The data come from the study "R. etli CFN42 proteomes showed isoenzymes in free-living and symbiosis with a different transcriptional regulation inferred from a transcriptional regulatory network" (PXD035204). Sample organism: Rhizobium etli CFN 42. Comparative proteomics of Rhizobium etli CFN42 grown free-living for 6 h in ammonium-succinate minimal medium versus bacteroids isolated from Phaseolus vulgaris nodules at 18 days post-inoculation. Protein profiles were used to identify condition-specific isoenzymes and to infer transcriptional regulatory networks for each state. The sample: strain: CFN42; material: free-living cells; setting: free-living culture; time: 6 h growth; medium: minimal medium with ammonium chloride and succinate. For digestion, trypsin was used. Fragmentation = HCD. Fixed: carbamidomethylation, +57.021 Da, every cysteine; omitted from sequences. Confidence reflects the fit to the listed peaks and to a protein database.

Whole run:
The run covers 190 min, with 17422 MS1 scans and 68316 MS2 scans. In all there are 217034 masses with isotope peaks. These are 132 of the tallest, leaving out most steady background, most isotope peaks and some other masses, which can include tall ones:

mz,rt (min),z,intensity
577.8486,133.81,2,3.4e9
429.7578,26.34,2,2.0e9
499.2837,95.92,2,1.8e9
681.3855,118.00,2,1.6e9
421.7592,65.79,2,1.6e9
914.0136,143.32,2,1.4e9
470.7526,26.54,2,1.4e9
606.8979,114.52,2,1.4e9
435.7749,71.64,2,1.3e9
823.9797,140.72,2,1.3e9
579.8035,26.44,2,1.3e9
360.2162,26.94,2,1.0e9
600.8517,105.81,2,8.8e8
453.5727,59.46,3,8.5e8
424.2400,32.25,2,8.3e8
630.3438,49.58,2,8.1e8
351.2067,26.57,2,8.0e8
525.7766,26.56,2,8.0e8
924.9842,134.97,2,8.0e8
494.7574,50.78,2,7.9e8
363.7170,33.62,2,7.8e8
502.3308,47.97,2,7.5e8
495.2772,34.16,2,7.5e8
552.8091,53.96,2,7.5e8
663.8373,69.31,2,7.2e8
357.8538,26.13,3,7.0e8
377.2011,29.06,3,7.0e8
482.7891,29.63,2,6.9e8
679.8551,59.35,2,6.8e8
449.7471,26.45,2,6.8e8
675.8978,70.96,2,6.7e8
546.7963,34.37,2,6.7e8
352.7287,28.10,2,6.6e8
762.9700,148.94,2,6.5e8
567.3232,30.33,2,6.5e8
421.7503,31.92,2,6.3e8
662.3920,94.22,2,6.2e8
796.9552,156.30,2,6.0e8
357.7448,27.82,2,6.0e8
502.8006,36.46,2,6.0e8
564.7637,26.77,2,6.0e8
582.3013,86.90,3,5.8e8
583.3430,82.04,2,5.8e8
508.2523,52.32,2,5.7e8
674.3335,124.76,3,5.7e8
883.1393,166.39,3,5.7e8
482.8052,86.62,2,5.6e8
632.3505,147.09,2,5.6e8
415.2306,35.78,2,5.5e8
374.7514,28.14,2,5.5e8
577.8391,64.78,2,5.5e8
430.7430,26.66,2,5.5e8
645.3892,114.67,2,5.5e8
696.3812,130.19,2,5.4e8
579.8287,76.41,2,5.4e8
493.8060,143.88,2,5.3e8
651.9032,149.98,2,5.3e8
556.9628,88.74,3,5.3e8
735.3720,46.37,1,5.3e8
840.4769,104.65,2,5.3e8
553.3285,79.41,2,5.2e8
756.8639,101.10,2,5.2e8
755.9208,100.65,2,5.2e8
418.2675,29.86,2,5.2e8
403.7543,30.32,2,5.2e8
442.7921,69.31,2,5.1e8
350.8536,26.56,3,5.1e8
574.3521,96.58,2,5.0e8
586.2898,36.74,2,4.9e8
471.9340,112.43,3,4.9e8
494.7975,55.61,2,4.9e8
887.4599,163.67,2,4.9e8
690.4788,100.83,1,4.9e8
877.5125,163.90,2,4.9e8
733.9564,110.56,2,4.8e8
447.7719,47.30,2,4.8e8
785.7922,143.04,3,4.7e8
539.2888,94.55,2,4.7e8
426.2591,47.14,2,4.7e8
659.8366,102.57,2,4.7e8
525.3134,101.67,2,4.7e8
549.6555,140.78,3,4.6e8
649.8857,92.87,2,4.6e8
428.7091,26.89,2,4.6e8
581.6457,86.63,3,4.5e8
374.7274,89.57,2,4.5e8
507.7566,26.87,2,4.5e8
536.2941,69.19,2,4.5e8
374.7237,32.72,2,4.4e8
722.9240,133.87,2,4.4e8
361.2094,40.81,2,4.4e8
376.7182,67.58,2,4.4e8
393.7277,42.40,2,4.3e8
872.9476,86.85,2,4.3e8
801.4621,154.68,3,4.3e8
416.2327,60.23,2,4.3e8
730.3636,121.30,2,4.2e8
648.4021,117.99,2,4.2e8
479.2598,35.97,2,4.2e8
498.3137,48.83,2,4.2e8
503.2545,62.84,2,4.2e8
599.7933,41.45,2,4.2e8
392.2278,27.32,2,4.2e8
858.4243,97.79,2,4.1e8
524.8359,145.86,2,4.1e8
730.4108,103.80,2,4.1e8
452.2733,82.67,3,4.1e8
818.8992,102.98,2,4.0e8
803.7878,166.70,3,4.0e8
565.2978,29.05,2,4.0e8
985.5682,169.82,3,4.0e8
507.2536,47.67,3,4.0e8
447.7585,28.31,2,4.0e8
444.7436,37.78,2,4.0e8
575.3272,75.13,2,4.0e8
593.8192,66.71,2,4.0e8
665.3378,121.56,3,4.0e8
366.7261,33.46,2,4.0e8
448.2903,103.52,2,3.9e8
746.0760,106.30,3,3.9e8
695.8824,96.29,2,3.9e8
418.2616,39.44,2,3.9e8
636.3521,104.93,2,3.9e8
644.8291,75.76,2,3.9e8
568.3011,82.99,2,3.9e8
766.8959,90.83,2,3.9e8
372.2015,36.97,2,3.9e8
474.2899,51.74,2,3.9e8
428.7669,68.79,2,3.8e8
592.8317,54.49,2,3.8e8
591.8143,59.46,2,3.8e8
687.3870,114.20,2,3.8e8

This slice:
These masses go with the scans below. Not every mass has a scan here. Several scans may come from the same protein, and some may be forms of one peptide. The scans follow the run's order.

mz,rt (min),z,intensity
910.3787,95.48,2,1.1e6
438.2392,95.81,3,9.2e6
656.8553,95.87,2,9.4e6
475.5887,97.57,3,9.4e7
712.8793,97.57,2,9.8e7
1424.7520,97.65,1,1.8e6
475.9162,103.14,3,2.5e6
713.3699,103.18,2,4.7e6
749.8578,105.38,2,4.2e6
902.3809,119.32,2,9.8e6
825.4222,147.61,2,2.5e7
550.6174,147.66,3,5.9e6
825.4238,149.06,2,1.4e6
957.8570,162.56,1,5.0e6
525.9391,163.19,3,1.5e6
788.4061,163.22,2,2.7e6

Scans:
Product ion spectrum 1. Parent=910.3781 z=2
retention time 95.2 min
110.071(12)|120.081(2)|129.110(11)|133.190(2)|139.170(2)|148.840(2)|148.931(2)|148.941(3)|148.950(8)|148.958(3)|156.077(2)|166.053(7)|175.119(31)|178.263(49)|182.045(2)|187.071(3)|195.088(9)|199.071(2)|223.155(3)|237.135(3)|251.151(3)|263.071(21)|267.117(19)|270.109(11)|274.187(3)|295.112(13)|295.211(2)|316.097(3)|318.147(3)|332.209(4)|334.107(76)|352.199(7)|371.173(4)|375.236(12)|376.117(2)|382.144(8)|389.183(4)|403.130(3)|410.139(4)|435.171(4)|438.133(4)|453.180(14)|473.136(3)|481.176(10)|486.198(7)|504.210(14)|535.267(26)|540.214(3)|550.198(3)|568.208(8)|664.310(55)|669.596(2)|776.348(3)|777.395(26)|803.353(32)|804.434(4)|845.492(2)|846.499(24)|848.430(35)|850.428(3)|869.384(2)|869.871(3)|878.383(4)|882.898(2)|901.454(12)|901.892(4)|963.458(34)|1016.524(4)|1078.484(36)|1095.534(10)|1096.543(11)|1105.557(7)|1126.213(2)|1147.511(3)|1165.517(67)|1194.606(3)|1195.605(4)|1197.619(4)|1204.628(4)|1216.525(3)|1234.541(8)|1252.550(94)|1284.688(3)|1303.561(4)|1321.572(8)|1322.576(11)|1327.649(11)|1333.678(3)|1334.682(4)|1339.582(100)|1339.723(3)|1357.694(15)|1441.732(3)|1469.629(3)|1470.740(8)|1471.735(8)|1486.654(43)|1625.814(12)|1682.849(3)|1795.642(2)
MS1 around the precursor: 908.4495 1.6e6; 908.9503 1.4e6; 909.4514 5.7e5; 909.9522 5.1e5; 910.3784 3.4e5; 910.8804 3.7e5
Ion assignments: y1 +R = 175.12, y2 +V = 274.19, y3 +T = 375.24, y4 +C = 535.27, y5 +E = 664.31, y6 +I = 777.40, y7 +A = 848.43, y8 +D = 963.46, y9 +D = 1078.48, y10 +S = 1165.52, y11 +S = 1252.55, y12 +S = 1339.58, y13 +F = 1486.65, b2 +AD = 187.07, b3 +M[Oxidation] = 334.11, b4 +F = 481.18, b5 +S = 568.21, y10-H2O = 1147.51, y11-H2O = 1234.54, y12-H2O = 1321.57, y13-NH3 = 1469.63, b3-CH4SO = 270.11, b3-H2O = 316.10, b5-CH4SO = 504.21, b5-H2O = 550.20, a4 = 453.18, a5 = 540.21, prec-CH4SO²⁺ = 878.38, int(DM[Oxidation]) = 263.07, int(M[Oxidation]F-CO) = 267.12, int(M[Oxidation]F) = 295.11, int(M[Oxidation]FS) = 382.14, int(DM[Oxidation]F) = 410.14, Imm-F = 120.08, y12-H2O M+1 = 1322.58
Putative peptide: ADM[Oxidation]FSSSDDAIECTVR [high]
Source protein: Hypothetical conserved protein (RHE_CH01760, Q2K9D1)

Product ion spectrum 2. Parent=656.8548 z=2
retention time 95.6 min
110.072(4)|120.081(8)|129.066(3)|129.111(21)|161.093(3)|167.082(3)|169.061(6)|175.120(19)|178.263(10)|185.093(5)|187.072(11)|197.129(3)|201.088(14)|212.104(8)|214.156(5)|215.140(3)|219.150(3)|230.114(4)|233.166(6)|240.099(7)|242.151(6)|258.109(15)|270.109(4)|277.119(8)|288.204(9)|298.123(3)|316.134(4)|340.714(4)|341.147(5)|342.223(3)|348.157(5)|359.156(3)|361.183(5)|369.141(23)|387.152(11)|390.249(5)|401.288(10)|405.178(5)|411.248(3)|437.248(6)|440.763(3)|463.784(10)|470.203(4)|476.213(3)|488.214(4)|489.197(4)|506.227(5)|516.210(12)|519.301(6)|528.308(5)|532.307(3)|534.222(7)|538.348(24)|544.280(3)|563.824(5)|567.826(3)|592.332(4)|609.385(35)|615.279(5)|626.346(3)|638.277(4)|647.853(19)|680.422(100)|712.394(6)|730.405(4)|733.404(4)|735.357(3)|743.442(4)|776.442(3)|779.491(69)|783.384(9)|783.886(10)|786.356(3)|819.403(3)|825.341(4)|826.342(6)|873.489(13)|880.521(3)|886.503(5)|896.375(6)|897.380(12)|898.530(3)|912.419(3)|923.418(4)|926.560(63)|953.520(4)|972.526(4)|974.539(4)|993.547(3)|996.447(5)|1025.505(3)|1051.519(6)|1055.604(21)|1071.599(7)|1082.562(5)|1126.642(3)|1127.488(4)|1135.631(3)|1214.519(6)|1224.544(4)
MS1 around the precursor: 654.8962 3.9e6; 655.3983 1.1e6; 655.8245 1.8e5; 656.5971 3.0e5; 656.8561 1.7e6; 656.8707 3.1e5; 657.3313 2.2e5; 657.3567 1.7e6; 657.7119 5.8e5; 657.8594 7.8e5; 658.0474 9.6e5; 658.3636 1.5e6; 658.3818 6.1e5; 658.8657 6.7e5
Ion assignments: y1 +R = 175.12, y2 +I = 288.20, y3 +I = 401.29, y4 +H = 538.35, y5 +A = 609.39, y6 +A = 680.42, y6²⁺ = 340.71, y7 +V = 779.49, y7²⁺ = 390.25, y8 +F = 926.56, y8²⁺ = 463.78, y9 +E = 1055.60, y9²⁺ = 528.31, y10 +A = 1126.64, y10²⁺ = 563.82, y11²⁺ +G = 592.33, b2 +EG = 187.07, b3 +A = 258.11, b4 +E = 387.15, b5 +F = 534.22, b9 = 912.42, b10 +I = 1025.51, y9-H2O²⁺ = 519.30, b2-H2O = 169.06, b3-H2O = 240.10, b4-H2O = 369.14, b5-H2O = 516.21, b6-H2O = 615.28, a3 = 230.11, a4 = 359.16, a5 = 506.23, prec-H2O²⁺ = 647.85, int(GA) = 129.07, int(AE) = 201.09, int(VAA) = 242.15, int(EF) = 277.12, int(AEF) = 348.16, int(GAEF) = 405.18, Imm-H = 110.07, Imm-F = 120.08
Putative peptide: EGAEFVAAHIIR [high]
Source protein: Hypothetical conserved protein (RHE_CH03643, Q2K438)

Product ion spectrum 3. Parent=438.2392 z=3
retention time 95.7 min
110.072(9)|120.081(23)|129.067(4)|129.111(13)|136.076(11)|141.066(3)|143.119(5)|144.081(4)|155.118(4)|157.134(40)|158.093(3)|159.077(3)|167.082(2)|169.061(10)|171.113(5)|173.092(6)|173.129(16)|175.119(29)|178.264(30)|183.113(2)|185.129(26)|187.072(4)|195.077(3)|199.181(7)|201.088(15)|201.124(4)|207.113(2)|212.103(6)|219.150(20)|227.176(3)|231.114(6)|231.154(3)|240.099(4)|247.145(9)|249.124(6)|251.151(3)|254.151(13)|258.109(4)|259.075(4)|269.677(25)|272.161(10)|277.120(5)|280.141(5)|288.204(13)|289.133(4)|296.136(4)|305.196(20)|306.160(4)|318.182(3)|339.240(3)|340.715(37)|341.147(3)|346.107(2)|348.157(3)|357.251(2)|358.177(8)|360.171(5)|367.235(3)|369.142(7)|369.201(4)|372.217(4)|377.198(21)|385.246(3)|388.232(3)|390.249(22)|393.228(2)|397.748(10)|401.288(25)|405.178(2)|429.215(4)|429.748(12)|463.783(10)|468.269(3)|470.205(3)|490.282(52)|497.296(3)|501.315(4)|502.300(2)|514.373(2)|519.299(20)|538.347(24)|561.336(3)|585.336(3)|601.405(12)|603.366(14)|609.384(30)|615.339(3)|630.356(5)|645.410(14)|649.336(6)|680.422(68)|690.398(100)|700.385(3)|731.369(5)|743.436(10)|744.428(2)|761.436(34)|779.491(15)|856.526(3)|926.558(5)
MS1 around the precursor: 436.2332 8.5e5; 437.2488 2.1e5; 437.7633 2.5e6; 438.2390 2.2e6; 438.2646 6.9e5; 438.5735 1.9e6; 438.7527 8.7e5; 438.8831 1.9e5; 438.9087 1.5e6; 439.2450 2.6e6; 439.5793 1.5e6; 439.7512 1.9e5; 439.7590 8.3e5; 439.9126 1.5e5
The same neutral mass as scan 2, at another charge and at about the same time. Recurring here: that scan's y4, y5, y6, y6²⁺, y7, y7²⁺, y8 and y8²⁺.
Ion assignments: y1 +R = 175.12, y2 +I = 288.20, y3 +I = 401.29, y4 +H = 538.35, y4²⁺ = 269.68, y5 +A = 609.38, y5²⁺ = 305.20, y6 +A = 680.42, y6²⁺ = 340.72, y7 +V = 779.49, y7²⁺ = 390.25, y8 +F = 926.56, y8²⁺ = 463.78, b2 +EG = 187.07, b3 +A = 258.11, y1-NH3 = 158.09, y9-H2O²⁺ = 519.30, b2-H2O = 169.06, b3-H2O = 240.10, b4-H2O = 369.14, a2 = 159.08, int(AAH) = 280.14, int(FVA) = 318.18, int(AEF) = 348.16, int(AAHI) = 393.23, int(GAEF) = 405.18, Imm-H = 110.07, Imm-F = 120.08
Putative peptide: EGAEFVAAHIIR [high]
Source protein: Hypothetical conserved protein (RHE_CH03643, Q2K438)
Further peaks fit a co-eluting peptide: LASIIAMR (2+), giving b2 = 185.13, b3 = 272.16, y2 = 306.16, y3 = 377.20, b4 = 385.25, y4 = 490.28, y5 = 603.37, y6 = 690.40, y7 = 761.44

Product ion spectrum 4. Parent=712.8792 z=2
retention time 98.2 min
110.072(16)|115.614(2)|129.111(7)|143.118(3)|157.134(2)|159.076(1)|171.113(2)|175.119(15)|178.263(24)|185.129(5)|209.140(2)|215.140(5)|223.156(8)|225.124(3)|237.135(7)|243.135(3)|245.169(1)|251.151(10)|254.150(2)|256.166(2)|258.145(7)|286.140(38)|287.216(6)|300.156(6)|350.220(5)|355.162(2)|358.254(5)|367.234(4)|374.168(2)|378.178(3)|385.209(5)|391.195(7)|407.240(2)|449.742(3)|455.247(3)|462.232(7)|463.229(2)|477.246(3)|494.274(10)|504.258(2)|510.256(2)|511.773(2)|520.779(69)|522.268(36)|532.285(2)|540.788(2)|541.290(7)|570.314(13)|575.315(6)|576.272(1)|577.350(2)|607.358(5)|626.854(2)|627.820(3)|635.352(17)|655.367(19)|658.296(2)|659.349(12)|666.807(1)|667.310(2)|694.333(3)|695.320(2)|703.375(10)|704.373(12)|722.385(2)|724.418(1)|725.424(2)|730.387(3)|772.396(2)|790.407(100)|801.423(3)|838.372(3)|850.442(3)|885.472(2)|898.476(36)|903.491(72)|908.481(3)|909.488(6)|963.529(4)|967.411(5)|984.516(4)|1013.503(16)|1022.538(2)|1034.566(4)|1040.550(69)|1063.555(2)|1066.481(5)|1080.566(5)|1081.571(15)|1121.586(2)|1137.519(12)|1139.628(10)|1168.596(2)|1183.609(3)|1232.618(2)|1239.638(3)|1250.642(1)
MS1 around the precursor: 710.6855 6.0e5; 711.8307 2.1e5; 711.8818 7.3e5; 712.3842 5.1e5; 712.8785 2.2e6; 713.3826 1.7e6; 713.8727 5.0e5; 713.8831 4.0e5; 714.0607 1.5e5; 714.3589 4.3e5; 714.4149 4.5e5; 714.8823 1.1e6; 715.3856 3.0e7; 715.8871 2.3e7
Ion assignments: y1 +R = 175.12, y3 +SE = 391.20, y4 +A = 462.23, y5 +L = 575.32, y6 +Q = 703.38, y7 +S = 790.41, y8 +I = 903.49, y9 +H = 1040.55, y9²⁺ = 520.78, y10 +V = 1139.63, y10²⁺ = 570.31, y11²⁺ +L = 626.85, y12²⁺ +G = 655.37, b3 +DGL = 286.14, b4 +V = 385.21, b5 +H = 522.27, b6 +I = 635.35, b7 +S = 722.39, b8 +Q = 850.44, b9 +L = 963.53, b10 +A = 1034.57, b12 +SE = 1250.64, y3-NH3 = 374.17, y7-H2O = 772.40, y9-H2O = 1022.54, y9-H2O²⁺ = 511.77, b5-H2O = 504.26, b12-H2O = 1232.62, a3 = 258.15, a5 = 494.27, a6 = 607.36, prec-NH3²⁺ = 704.37, int(GL-CO) = 143.12, int(LA-CO) = 157.13, int(AS) = 159.08, int(GL) = 171.11, int(LA) = 185.13, int(VH-CO) = 209.14, int(HI-CO) = 223.16, int(VH) = 237.14, int(HI) = 251.15, int(LVH) = 350.22, int(GLVH) = 407.24, Imm-H = 110.07
Putative peptide: DGLVHISQLASER [high]
Source protein: Polyribonucleotide nucleotidyltransferase (pnp, Q2KE00)

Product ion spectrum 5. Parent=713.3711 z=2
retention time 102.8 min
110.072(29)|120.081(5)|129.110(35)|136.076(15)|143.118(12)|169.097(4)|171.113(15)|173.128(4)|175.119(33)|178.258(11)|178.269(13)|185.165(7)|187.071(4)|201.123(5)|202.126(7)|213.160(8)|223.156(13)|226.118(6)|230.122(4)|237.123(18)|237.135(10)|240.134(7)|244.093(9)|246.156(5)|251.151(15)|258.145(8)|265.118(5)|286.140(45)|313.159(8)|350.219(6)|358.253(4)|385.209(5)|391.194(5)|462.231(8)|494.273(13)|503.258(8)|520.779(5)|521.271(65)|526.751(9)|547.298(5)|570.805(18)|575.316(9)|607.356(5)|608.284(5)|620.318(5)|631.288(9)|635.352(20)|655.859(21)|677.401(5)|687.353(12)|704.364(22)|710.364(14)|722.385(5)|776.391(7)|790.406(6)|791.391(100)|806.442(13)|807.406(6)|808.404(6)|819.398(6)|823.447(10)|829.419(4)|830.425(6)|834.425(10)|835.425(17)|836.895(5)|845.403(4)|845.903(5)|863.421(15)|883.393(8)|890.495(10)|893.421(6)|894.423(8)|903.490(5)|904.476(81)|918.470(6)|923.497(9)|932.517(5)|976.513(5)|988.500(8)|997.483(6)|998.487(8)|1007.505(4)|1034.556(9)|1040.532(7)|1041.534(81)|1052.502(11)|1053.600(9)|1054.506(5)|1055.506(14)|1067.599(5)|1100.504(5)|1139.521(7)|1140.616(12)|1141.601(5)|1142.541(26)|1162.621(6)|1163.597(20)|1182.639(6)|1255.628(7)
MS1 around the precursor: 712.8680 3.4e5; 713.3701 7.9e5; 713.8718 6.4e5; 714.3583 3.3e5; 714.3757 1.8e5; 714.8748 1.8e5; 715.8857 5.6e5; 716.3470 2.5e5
Relative to scan 4, this peptide measures about 0.98 Da heavier. Shared peaks include scan 4's b3, b4, b6, b7, y1, y3, y4 and y5. Shifted by that mass, divided by the ion's charge: scan 4's y6 to 704.36, y7 to 791.39, y8 to 904.48, y9 to 1041.53, y9²⁺ to 521.27.
Ion assignments: y1 +R = 175.12, y3 +SE = 391.19, y4 +A = 462.23, y5 +L = 575.32, y6 +Q[Deamidated] = 704.36, y7 +S = 791.39, y8 +I = 904.48, y9 +H = 1041.53, y9²⁺ = 521.27, y10²⁺ +V = 570.81, y12²⁺ +GL = 655.86, b3 +DGL = 286.14, b4 +V = 385.21, b6 +HI = 635.35, b7 +S = 722.39, a3 = 258.15, a6 = 607.36, int(GL-CO) = 143.12, int(GL) = 171.11, int(IS-CO) = 173.13, int(LV-CO) = 185.17, int(IS) = 201.12, int(LV) = 213.16, int(HI-CO) = 223.16, int(VH) = 237.14, int(HI) = 251.15, int(LVH) = 350.22, Imm-H = 110.07
Putative peptide: DGLVHISQ[Deamidated]LASER [high]
Source protein: Polyribonucleotide nucleotidyltransferase (pnp, Q2KE00)

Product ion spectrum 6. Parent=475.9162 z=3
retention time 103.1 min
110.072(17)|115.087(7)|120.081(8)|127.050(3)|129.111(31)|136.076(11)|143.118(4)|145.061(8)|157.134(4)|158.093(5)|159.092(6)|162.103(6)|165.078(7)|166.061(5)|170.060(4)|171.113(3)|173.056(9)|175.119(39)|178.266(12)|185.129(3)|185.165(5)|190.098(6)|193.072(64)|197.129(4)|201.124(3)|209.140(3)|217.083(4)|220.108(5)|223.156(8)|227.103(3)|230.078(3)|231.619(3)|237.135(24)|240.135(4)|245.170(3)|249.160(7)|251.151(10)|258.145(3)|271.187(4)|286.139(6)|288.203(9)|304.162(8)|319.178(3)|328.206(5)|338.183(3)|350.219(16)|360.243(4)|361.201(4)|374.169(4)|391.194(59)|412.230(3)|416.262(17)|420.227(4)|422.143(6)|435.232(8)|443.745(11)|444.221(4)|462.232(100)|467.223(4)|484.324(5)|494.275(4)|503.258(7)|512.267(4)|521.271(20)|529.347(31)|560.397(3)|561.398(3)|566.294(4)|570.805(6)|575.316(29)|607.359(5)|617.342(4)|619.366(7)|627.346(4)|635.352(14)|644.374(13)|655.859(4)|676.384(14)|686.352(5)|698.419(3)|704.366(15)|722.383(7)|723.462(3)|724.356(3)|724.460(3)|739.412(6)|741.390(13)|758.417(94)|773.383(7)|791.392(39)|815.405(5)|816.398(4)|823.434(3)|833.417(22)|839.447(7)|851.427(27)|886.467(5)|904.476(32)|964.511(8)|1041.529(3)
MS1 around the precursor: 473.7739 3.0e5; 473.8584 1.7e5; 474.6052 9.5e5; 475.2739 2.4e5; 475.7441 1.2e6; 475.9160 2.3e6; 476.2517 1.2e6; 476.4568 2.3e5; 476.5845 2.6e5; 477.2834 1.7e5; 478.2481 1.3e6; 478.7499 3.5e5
Same neutral mass as scan 5, at another charge and at about the same time. The peaks in common include that scan's y4, y5, y7, y8, y9, y9²⁺, y10²⁺ and y12²⁺.
Ion assignments: y1 +R = 175.12, y2 +E = 304.16, y3 +S = 391.19, y4 +A = 462.23, y4²⁺ = 231.62, y5 +L = 575.32, y7 +SQ[Deamidated] = 791.39, y8 +I = 904.48, y9 +H = 1041.53, y9²⁺ = 521.27, y10²⁺ +V = 570.81, y11²⁺ +L = 627.35, y12²⁺ +G = 655.86, b2 +DG = 173.06, b3 +L = 286.14, b6 +VHI = 635.35, b7 +S = 722.38, b8 +Q[Deamidated] = 851.43, b9 +L = 964.51, y1-NH3 = 158.09, y3-NH3 = 374.17, y4-H2O = 444.22, y6-H2O = 686.35, y7-H2O = 773.38, y8-H2O = 886.47, y9-H2O²⁺ = 512.27, b6-H2O = 617.34, b8-H2O = 833.42, a2 = 145.06, a3 = 258.15, a6 = 607.36, a8 = 823.43, int(GL-CO) = 143.12, int(LA-CO) = 157.13, int(GL) = 171.11, int(LA) = 185.13, int(IS) = 201.12, int(VH-CO) = 209.14, int(SQ[Deamidated]) = 217.08, int(HI-CO) = 223.16, int(VH) = 237.14, int(HI) = 251.15, int(HIS) = 338.18, int(LVH) = 350.22, int(HISQ[Deamidated]) = 467.22, Imm-H = 110.07
Putative peptide: DGLVHISQ[Deamidated]LASER [high]
Source protein: Polyribonucleotide nucleotidyltransferase (pnp, Q2KE00)

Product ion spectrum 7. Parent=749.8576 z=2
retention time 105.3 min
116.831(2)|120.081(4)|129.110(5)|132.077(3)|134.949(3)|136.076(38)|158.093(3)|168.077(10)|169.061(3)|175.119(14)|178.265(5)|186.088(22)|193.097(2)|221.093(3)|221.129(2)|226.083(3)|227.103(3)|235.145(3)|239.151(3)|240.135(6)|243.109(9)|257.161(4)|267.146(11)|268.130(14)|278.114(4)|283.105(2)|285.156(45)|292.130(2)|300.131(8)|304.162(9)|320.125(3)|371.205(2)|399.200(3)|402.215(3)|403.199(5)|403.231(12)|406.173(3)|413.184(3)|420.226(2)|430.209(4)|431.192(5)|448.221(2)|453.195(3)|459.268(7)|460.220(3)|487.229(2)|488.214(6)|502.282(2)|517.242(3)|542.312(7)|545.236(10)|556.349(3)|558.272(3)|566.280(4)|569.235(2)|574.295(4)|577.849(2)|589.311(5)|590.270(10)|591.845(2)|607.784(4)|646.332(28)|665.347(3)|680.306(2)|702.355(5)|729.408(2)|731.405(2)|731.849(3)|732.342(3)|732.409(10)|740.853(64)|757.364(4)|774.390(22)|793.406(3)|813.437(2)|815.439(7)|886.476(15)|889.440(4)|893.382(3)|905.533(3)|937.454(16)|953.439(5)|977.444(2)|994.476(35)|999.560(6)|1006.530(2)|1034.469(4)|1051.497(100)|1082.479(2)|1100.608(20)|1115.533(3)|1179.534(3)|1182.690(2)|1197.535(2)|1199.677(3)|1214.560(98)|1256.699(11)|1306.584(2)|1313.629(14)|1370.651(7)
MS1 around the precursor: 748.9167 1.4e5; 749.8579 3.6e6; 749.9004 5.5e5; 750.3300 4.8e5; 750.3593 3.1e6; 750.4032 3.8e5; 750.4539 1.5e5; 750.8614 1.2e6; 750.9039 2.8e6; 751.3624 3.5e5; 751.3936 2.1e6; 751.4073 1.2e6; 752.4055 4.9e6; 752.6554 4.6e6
Ion assignments: y1 +R = 175.12, y2 +E = 304.16, y3 +V = 403.23, y4 +W = 589.31, y5 +G = 646.33, y6 +Q = 774.39, y7 +Y = 937.45, y8 +G = 994.48, y9 +G = 1051.50, y10 +Y = 1214.56, y10²⁺ = 607.78, y11 +V = 1313.63, y12 +G = 1370.65, b2 +QG = 186.09, b3 +V = 285.16, b4 +Y = 448.22, y6-NH3 = 757.36, y8-NH3 = 977.44, y9-NH3 = 1034.47, y9-H2O²⁺ = 517.24, y10-NH3 = 1197.54, b2-H2O = 168.08, b2-NH3 = 169.06, b3-H2O = 267.15, b3-NH3 = 268.13, b4-H2O = 430.21, b4-NH3 = 431.19, b5-H2O = 487.23, b5-NH3 = 488.21, b6-NH3 = 545.24, b9-NH3 = 893.38, b12-H2O = 1306.58, a2 = 158.09, a3 = 257.16, a4 = 420.23, prec-H2O²⁺ = 740.85, int(YG-CO) = 193.10, int(YG) = 221.09, int(YGG) = 278.11, int(YQ) = 292.13, int(GGYQ) = 406.17, Imm-Y = 136.08
Putative peptide: QGVYGGYQGWVER [high]
Source protein: Hypothetical conserved protein (RHE_CH03643, Q2K438)

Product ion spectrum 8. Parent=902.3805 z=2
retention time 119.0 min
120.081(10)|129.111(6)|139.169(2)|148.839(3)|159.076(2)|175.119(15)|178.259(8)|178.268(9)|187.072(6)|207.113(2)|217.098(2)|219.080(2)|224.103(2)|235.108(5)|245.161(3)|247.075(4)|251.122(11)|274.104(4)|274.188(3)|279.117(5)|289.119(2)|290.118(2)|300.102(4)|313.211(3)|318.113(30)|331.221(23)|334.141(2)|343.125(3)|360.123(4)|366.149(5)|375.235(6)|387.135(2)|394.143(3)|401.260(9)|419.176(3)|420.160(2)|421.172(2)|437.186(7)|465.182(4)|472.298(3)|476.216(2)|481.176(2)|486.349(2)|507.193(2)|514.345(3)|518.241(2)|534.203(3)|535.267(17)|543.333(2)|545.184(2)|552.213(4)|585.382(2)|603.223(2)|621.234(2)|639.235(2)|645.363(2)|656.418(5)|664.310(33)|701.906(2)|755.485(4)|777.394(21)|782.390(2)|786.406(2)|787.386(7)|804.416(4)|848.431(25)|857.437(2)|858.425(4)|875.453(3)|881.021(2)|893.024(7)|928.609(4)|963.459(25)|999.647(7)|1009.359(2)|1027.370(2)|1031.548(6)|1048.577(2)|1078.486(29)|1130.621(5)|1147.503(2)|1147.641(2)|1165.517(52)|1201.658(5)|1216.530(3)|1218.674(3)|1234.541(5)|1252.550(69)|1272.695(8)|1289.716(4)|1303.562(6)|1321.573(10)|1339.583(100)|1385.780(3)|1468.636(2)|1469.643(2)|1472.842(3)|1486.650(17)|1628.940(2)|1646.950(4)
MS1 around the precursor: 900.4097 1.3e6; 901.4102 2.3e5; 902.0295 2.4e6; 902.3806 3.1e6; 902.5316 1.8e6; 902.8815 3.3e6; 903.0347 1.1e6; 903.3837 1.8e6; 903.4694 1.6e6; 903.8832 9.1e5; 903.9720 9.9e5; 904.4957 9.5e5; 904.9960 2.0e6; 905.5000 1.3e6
Compared with scan 1, this peptide measures about 16.00 Da lighter. The peaks in common include scan 1's y6, y7, y8, y9, y10, y11, y12 and y13. Shifted by that mass: scan 1's b3 to 318.11, b4 to 465.18, b5 to 552.21.
Ion assignments: y1 +R = 175.12, y2 +V = 274.19, y3 +T = 375.24, y4 +C = 535.27, y5 +E = 664.31, y6 +I = 777.39, y7 +A = 848.43, y8 +D = 963.46, y9 +D = 1078.49, y10 +S = 1165.52, y11 +S = 1252.55, y12 +S = 1339.58, y13 +F = 1486.65, b2 +AD = 187.07, b3 +M = 318.11, b4 +F = 465.18, b5 +S = 552.21, b10 = 1027.37, y4-NH3 = 518.24, y10-H2O = 1147.50, y11-H2O = 1234.54, y12-H2O = 1321.57, y13-H2O = 1468.64, b3-H2O = 300.10, b5-H2O = 534.20, b6-H2O = 621.23, b10-H2O = 1009.36, a2 = 159.08, a3 = 290.12, a4 = 437.19, int(FS-CO) = 207.11, int(FS-H2O) = 217.10, int(DM-CO) = 219.08, int(FS) = 235.11, int(DM) = 247.08, int(MF-CO) = 251.12, int(MF) = 279.12, int(MFS) = 366.15, int(DMF) = 394.14, int(DMFS) = 481.18, Imm-F = 120.08, y13-H2O M+1 = 1469.64
Putative peptide: ADMFSSSDDAIECTVR [high]
Source protein: Hypothetical conserved protein (RHE_CH01760, Q2K9D1)

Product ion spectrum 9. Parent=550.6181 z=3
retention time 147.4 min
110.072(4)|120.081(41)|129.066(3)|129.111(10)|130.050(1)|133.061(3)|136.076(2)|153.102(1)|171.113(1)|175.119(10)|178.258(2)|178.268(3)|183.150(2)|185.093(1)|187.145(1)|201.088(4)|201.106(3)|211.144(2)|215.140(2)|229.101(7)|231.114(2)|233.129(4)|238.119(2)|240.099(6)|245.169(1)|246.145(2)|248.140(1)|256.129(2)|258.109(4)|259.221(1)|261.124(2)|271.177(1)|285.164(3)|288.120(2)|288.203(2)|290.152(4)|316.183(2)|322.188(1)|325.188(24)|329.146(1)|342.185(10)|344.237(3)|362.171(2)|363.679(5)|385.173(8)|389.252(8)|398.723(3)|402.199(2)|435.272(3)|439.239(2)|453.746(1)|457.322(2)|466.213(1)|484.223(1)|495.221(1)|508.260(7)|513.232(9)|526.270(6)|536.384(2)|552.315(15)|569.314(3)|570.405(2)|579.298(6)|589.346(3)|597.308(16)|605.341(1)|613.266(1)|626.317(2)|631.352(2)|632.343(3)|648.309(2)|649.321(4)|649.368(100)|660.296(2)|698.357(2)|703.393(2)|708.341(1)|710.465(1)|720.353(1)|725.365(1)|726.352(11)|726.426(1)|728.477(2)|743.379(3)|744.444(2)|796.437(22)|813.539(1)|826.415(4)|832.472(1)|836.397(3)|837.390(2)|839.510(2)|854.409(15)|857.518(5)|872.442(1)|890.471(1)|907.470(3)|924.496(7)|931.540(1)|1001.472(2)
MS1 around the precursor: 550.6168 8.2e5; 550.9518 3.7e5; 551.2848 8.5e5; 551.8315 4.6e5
Ion assignments: y1 +R = 175.12, y2 +L = 288.20, y3 +T = 389.25, y4 +Y = 552.32, y5 +P = 649.37, y5²⁺ = 325.19, y6 +F = 796.44, y6²⁺ = 398.72, y7 +Q = 924.50, b2 +PM = 229.10, b3 +L = 342.19, b4 +P = 439.24, b5 +S = 526.27, b6 +A = 597.31, b7 +E = 726.35, b8 +Q = 854.41, b9 +F = 1001.47, y2-NH3 = 271.18, y5-H2O = 631.35, y5-NH3 = 632.34, y5-H2O²⁺ = 316.18, y7-NH3 = 907.47, y7-H2O²⁺ = 453.75, b5-H2O = 508.26, b6-H2O = 579.30, b7-H2O = 708.34, b8-H2O = 836.40, b8-NH3 = 837.39, a2 = 201.11, a6 = 569.31, a7 = 698.36, a8 = 826.42, int(LP-CO) = 183.15, int(PS) = 185.09, int(TL-CO) = 187.15, int(AE) = 201.09, int(LP) = 211.14, int(TL) = 215.14, int(PY-CO) = 233.13, int(PSA-H2O) = 238.12, int(EQ-H2O) = 240.10, int(PSA) = 256.13, int(EQ) = 258.11, int(PY) = 261.12, int(SAE) = 288.12, int(AEQ) = 329.15, int(PYT) = 362.17, int(PSAE) = 385.17, int(PSAEQ) = 513.23, int(PSAEQF) = 660.30, Imm-F = 120.08, Imm-Y = 136.08
Putative peptide: PMLPSAEQFPYTLR [high]
Source protein: Polyribonucleotide nucleotidyltransferase (pnp, Q2KE00)

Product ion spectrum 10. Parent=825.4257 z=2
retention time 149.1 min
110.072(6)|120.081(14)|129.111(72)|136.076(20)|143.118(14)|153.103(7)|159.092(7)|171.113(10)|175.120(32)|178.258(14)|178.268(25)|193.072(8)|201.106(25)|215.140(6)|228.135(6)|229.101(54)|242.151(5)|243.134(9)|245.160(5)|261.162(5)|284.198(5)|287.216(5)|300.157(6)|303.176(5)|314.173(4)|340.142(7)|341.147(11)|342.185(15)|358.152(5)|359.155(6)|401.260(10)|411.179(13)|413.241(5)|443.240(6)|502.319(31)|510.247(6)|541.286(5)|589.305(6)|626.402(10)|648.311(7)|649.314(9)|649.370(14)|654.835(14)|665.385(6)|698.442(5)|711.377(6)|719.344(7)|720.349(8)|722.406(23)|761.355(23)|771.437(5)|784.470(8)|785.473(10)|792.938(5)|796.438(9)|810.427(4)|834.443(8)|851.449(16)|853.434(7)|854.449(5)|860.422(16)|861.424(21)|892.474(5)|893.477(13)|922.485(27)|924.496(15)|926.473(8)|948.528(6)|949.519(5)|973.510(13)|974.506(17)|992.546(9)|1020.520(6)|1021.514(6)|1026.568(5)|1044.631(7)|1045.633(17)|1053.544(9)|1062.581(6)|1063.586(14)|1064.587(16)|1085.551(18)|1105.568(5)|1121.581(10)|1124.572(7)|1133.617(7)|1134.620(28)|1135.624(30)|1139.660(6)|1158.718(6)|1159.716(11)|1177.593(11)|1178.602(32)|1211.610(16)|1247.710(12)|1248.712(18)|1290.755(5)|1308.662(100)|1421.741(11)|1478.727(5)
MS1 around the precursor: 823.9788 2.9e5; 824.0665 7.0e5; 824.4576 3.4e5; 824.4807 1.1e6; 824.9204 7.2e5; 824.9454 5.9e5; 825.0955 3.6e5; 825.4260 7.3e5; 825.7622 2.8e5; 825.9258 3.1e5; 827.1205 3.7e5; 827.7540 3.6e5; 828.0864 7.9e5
The same neutral mass as scan 9, in a different charge state, but 2 min later. The peaks in common include that scan's b2, b3, y1, y5, y6 and y7.
Ion assignments: y1 +R = 175.12, y5 = 649.37, y6 +F = 796.44, y7 +Q = 924.50, y8 +E = 1053.54, y9 +A = 1124.57, y10 +S = 1211.61, y11 +P = 1308.66, y11²⁺ = 654.84, y12 +L = 1421.74, y12²⁺ = 711.38, b2 +PM = 229.10, b3 +L = 342.19, a2 = 201.11, Imm-F = 120.08, Imm-Y = 136.08
Putative peptide: PMLPSAEQFPYTLR [high]
Source protein: Polyribonucleotide nucleotidyltransferase (pnp, Q2KE00)

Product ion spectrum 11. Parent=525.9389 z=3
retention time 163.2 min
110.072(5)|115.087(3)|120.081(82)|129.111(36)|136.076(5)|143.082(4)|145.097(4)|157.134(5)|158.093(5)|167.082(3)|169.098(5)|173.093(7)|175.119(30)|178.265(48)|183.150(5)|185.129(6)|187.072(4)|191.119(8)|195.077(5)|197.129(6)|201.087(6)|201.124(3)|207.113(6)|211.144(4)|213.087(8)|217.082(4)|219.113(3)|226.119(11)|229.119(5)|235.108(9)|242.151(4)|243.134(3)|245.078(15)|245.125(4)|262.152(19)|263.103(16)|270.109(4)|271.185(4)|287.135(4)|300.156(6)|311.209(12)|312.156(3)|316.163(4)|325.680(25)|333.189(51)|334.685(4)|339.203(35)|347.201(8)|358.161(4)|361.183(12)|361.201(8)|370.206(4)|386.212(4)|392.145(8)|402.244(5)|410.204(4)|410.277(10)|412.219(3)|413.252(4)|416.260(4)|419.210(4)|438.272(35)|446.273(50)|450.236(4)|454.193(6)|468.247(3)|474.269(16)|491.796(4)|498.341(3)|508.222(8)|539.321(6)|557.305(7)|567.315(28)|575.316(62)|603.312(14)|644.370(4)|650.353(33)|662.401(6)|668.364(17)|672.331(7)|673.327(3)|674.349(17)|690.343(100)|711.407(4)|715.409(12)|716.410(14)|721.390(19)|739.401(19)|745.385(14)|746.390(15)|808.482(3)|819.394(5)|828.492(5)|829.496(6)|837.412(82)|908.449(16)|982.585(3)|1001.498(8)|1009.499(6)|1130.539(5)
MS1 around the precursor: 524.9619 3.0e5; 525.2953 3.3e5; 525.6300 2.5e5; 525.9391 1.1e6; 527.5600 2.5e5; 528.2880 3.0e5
Ion assignments: y1 +R = 175.12, y2 +S = 262.15, y3 +A = 333.19, y4 +L = 446.27, y5 +E = 575.32, y6 +D = 690.34, y7 +F = 837.41, y7²⁺ = 419.21, y8 +A = 908.45, y9 +T = 1009.50, b2 +PA = 169.10, b3 +G = 226.12, b4 +L = 339.20, b5 +V = 438.27, b6 +E = 567.32, b7 +T = 668.36, b8 +A = 739.40, b10 +FD = 1001.50, b11 +E = 1130.54, y1-NH3 = 158.09, y2-NH3 = 245.13, y3-NH3 = 316.16, y5-H2O = 557.31, y6-H2O = 672.33, y7-H2O = 819.39, y7-H2O²⁺ = 410.20, b7-H2O = 650.35, b8-H2O = 721.39, a4 = 311.21, a5 = 410.28, a6 = 539.32, a8 = 711.41, int(TA-CO) = 145.10, int(LA-CO) = 157.13, int(TA) = 173.09, int(LA) = 185.13, int(AF-CO) = 191.12, int(VE-CO) = 201.12, int(DE-CO) = 217.08, int(AF) = 219.11, int(VE) = 229.12, int(FD-CO) = 235.11, int(AGL) = 242.15, int(EL) = 243.13, int(DE) = 245.08, int(FD) = 263.10, int(DEL) = 358.16, int(FDE) = 392.15, Imm-F = 120.08
Putative peptide: PAGLVETAFDELASR [high]
Source protein: Hypothetical conserved protein (RHE_CH03643, Q2K438)

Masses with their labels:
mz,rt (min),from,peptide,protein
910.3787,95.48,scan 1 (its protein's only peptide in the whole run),ADM[Oxidation]FSSSDDAIECTVR,Hypothetical conserved protein (Q2K9D1) (rests on one peptide)
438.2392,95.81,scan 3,EGAEFVAAHIIR,Hypothetical conserved protein (Q2K438)
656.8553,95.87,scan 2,EGAEFVAAHIIR,Hypothetical conserved protein (Q2K438)
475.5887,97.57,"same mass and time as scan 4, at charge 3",DGLVHISQLASER,pnp
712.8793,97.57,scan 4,DGLVHISQLASER,pnp
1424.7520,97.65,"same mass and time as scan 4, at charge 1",DGLVHISQLASER,pnp
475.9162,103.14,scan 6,DGLVHISQ[Deamidated]LASER,pnp
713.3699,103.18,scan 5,DGLVHISQ[Deamidated]LASER,pnp
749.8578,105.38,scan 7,QGVYGGYQGWVER,Hypothetical conserved protein (Q2K438)
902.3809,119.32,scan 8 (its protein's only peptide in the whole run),ADMFSSSDDAIECTVR,Hypothetical conserved protein (Q2K9D1) (rests on one peptide)
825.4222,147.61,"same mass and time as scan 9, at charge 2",PMLPSAEQFPYTLR,pnp
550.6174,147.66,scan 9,PMLPSAEQFPYTLR,pnp
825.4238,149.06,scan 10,PMLPSAEQFPYTLR,pnp
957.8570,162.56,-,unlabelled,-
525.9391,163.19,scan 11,PAGLVETAFDELASR,Hypothetical conserved protein (Q2K438)
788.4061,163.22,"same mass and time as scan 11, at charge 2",PAGLVETAFDELASR,Hypothetical conserved protein (Q2K438)

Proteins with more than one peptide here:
- Scans 2, 3, 7 and 11: 3 peptides of Hypothetical conserved protein (RHE_CH03643, Q2K438). These scans cover residues 154-168, 255-267 and 314-325 of its 350 residues.
- Scans 4, 5, 6, 9 and 10: 2 peptides of Polyribonucleotide nucleotidyltransferase (pnp, Q2KE00). These scans cover residues 414-427 and 647-659 of its 712 residues.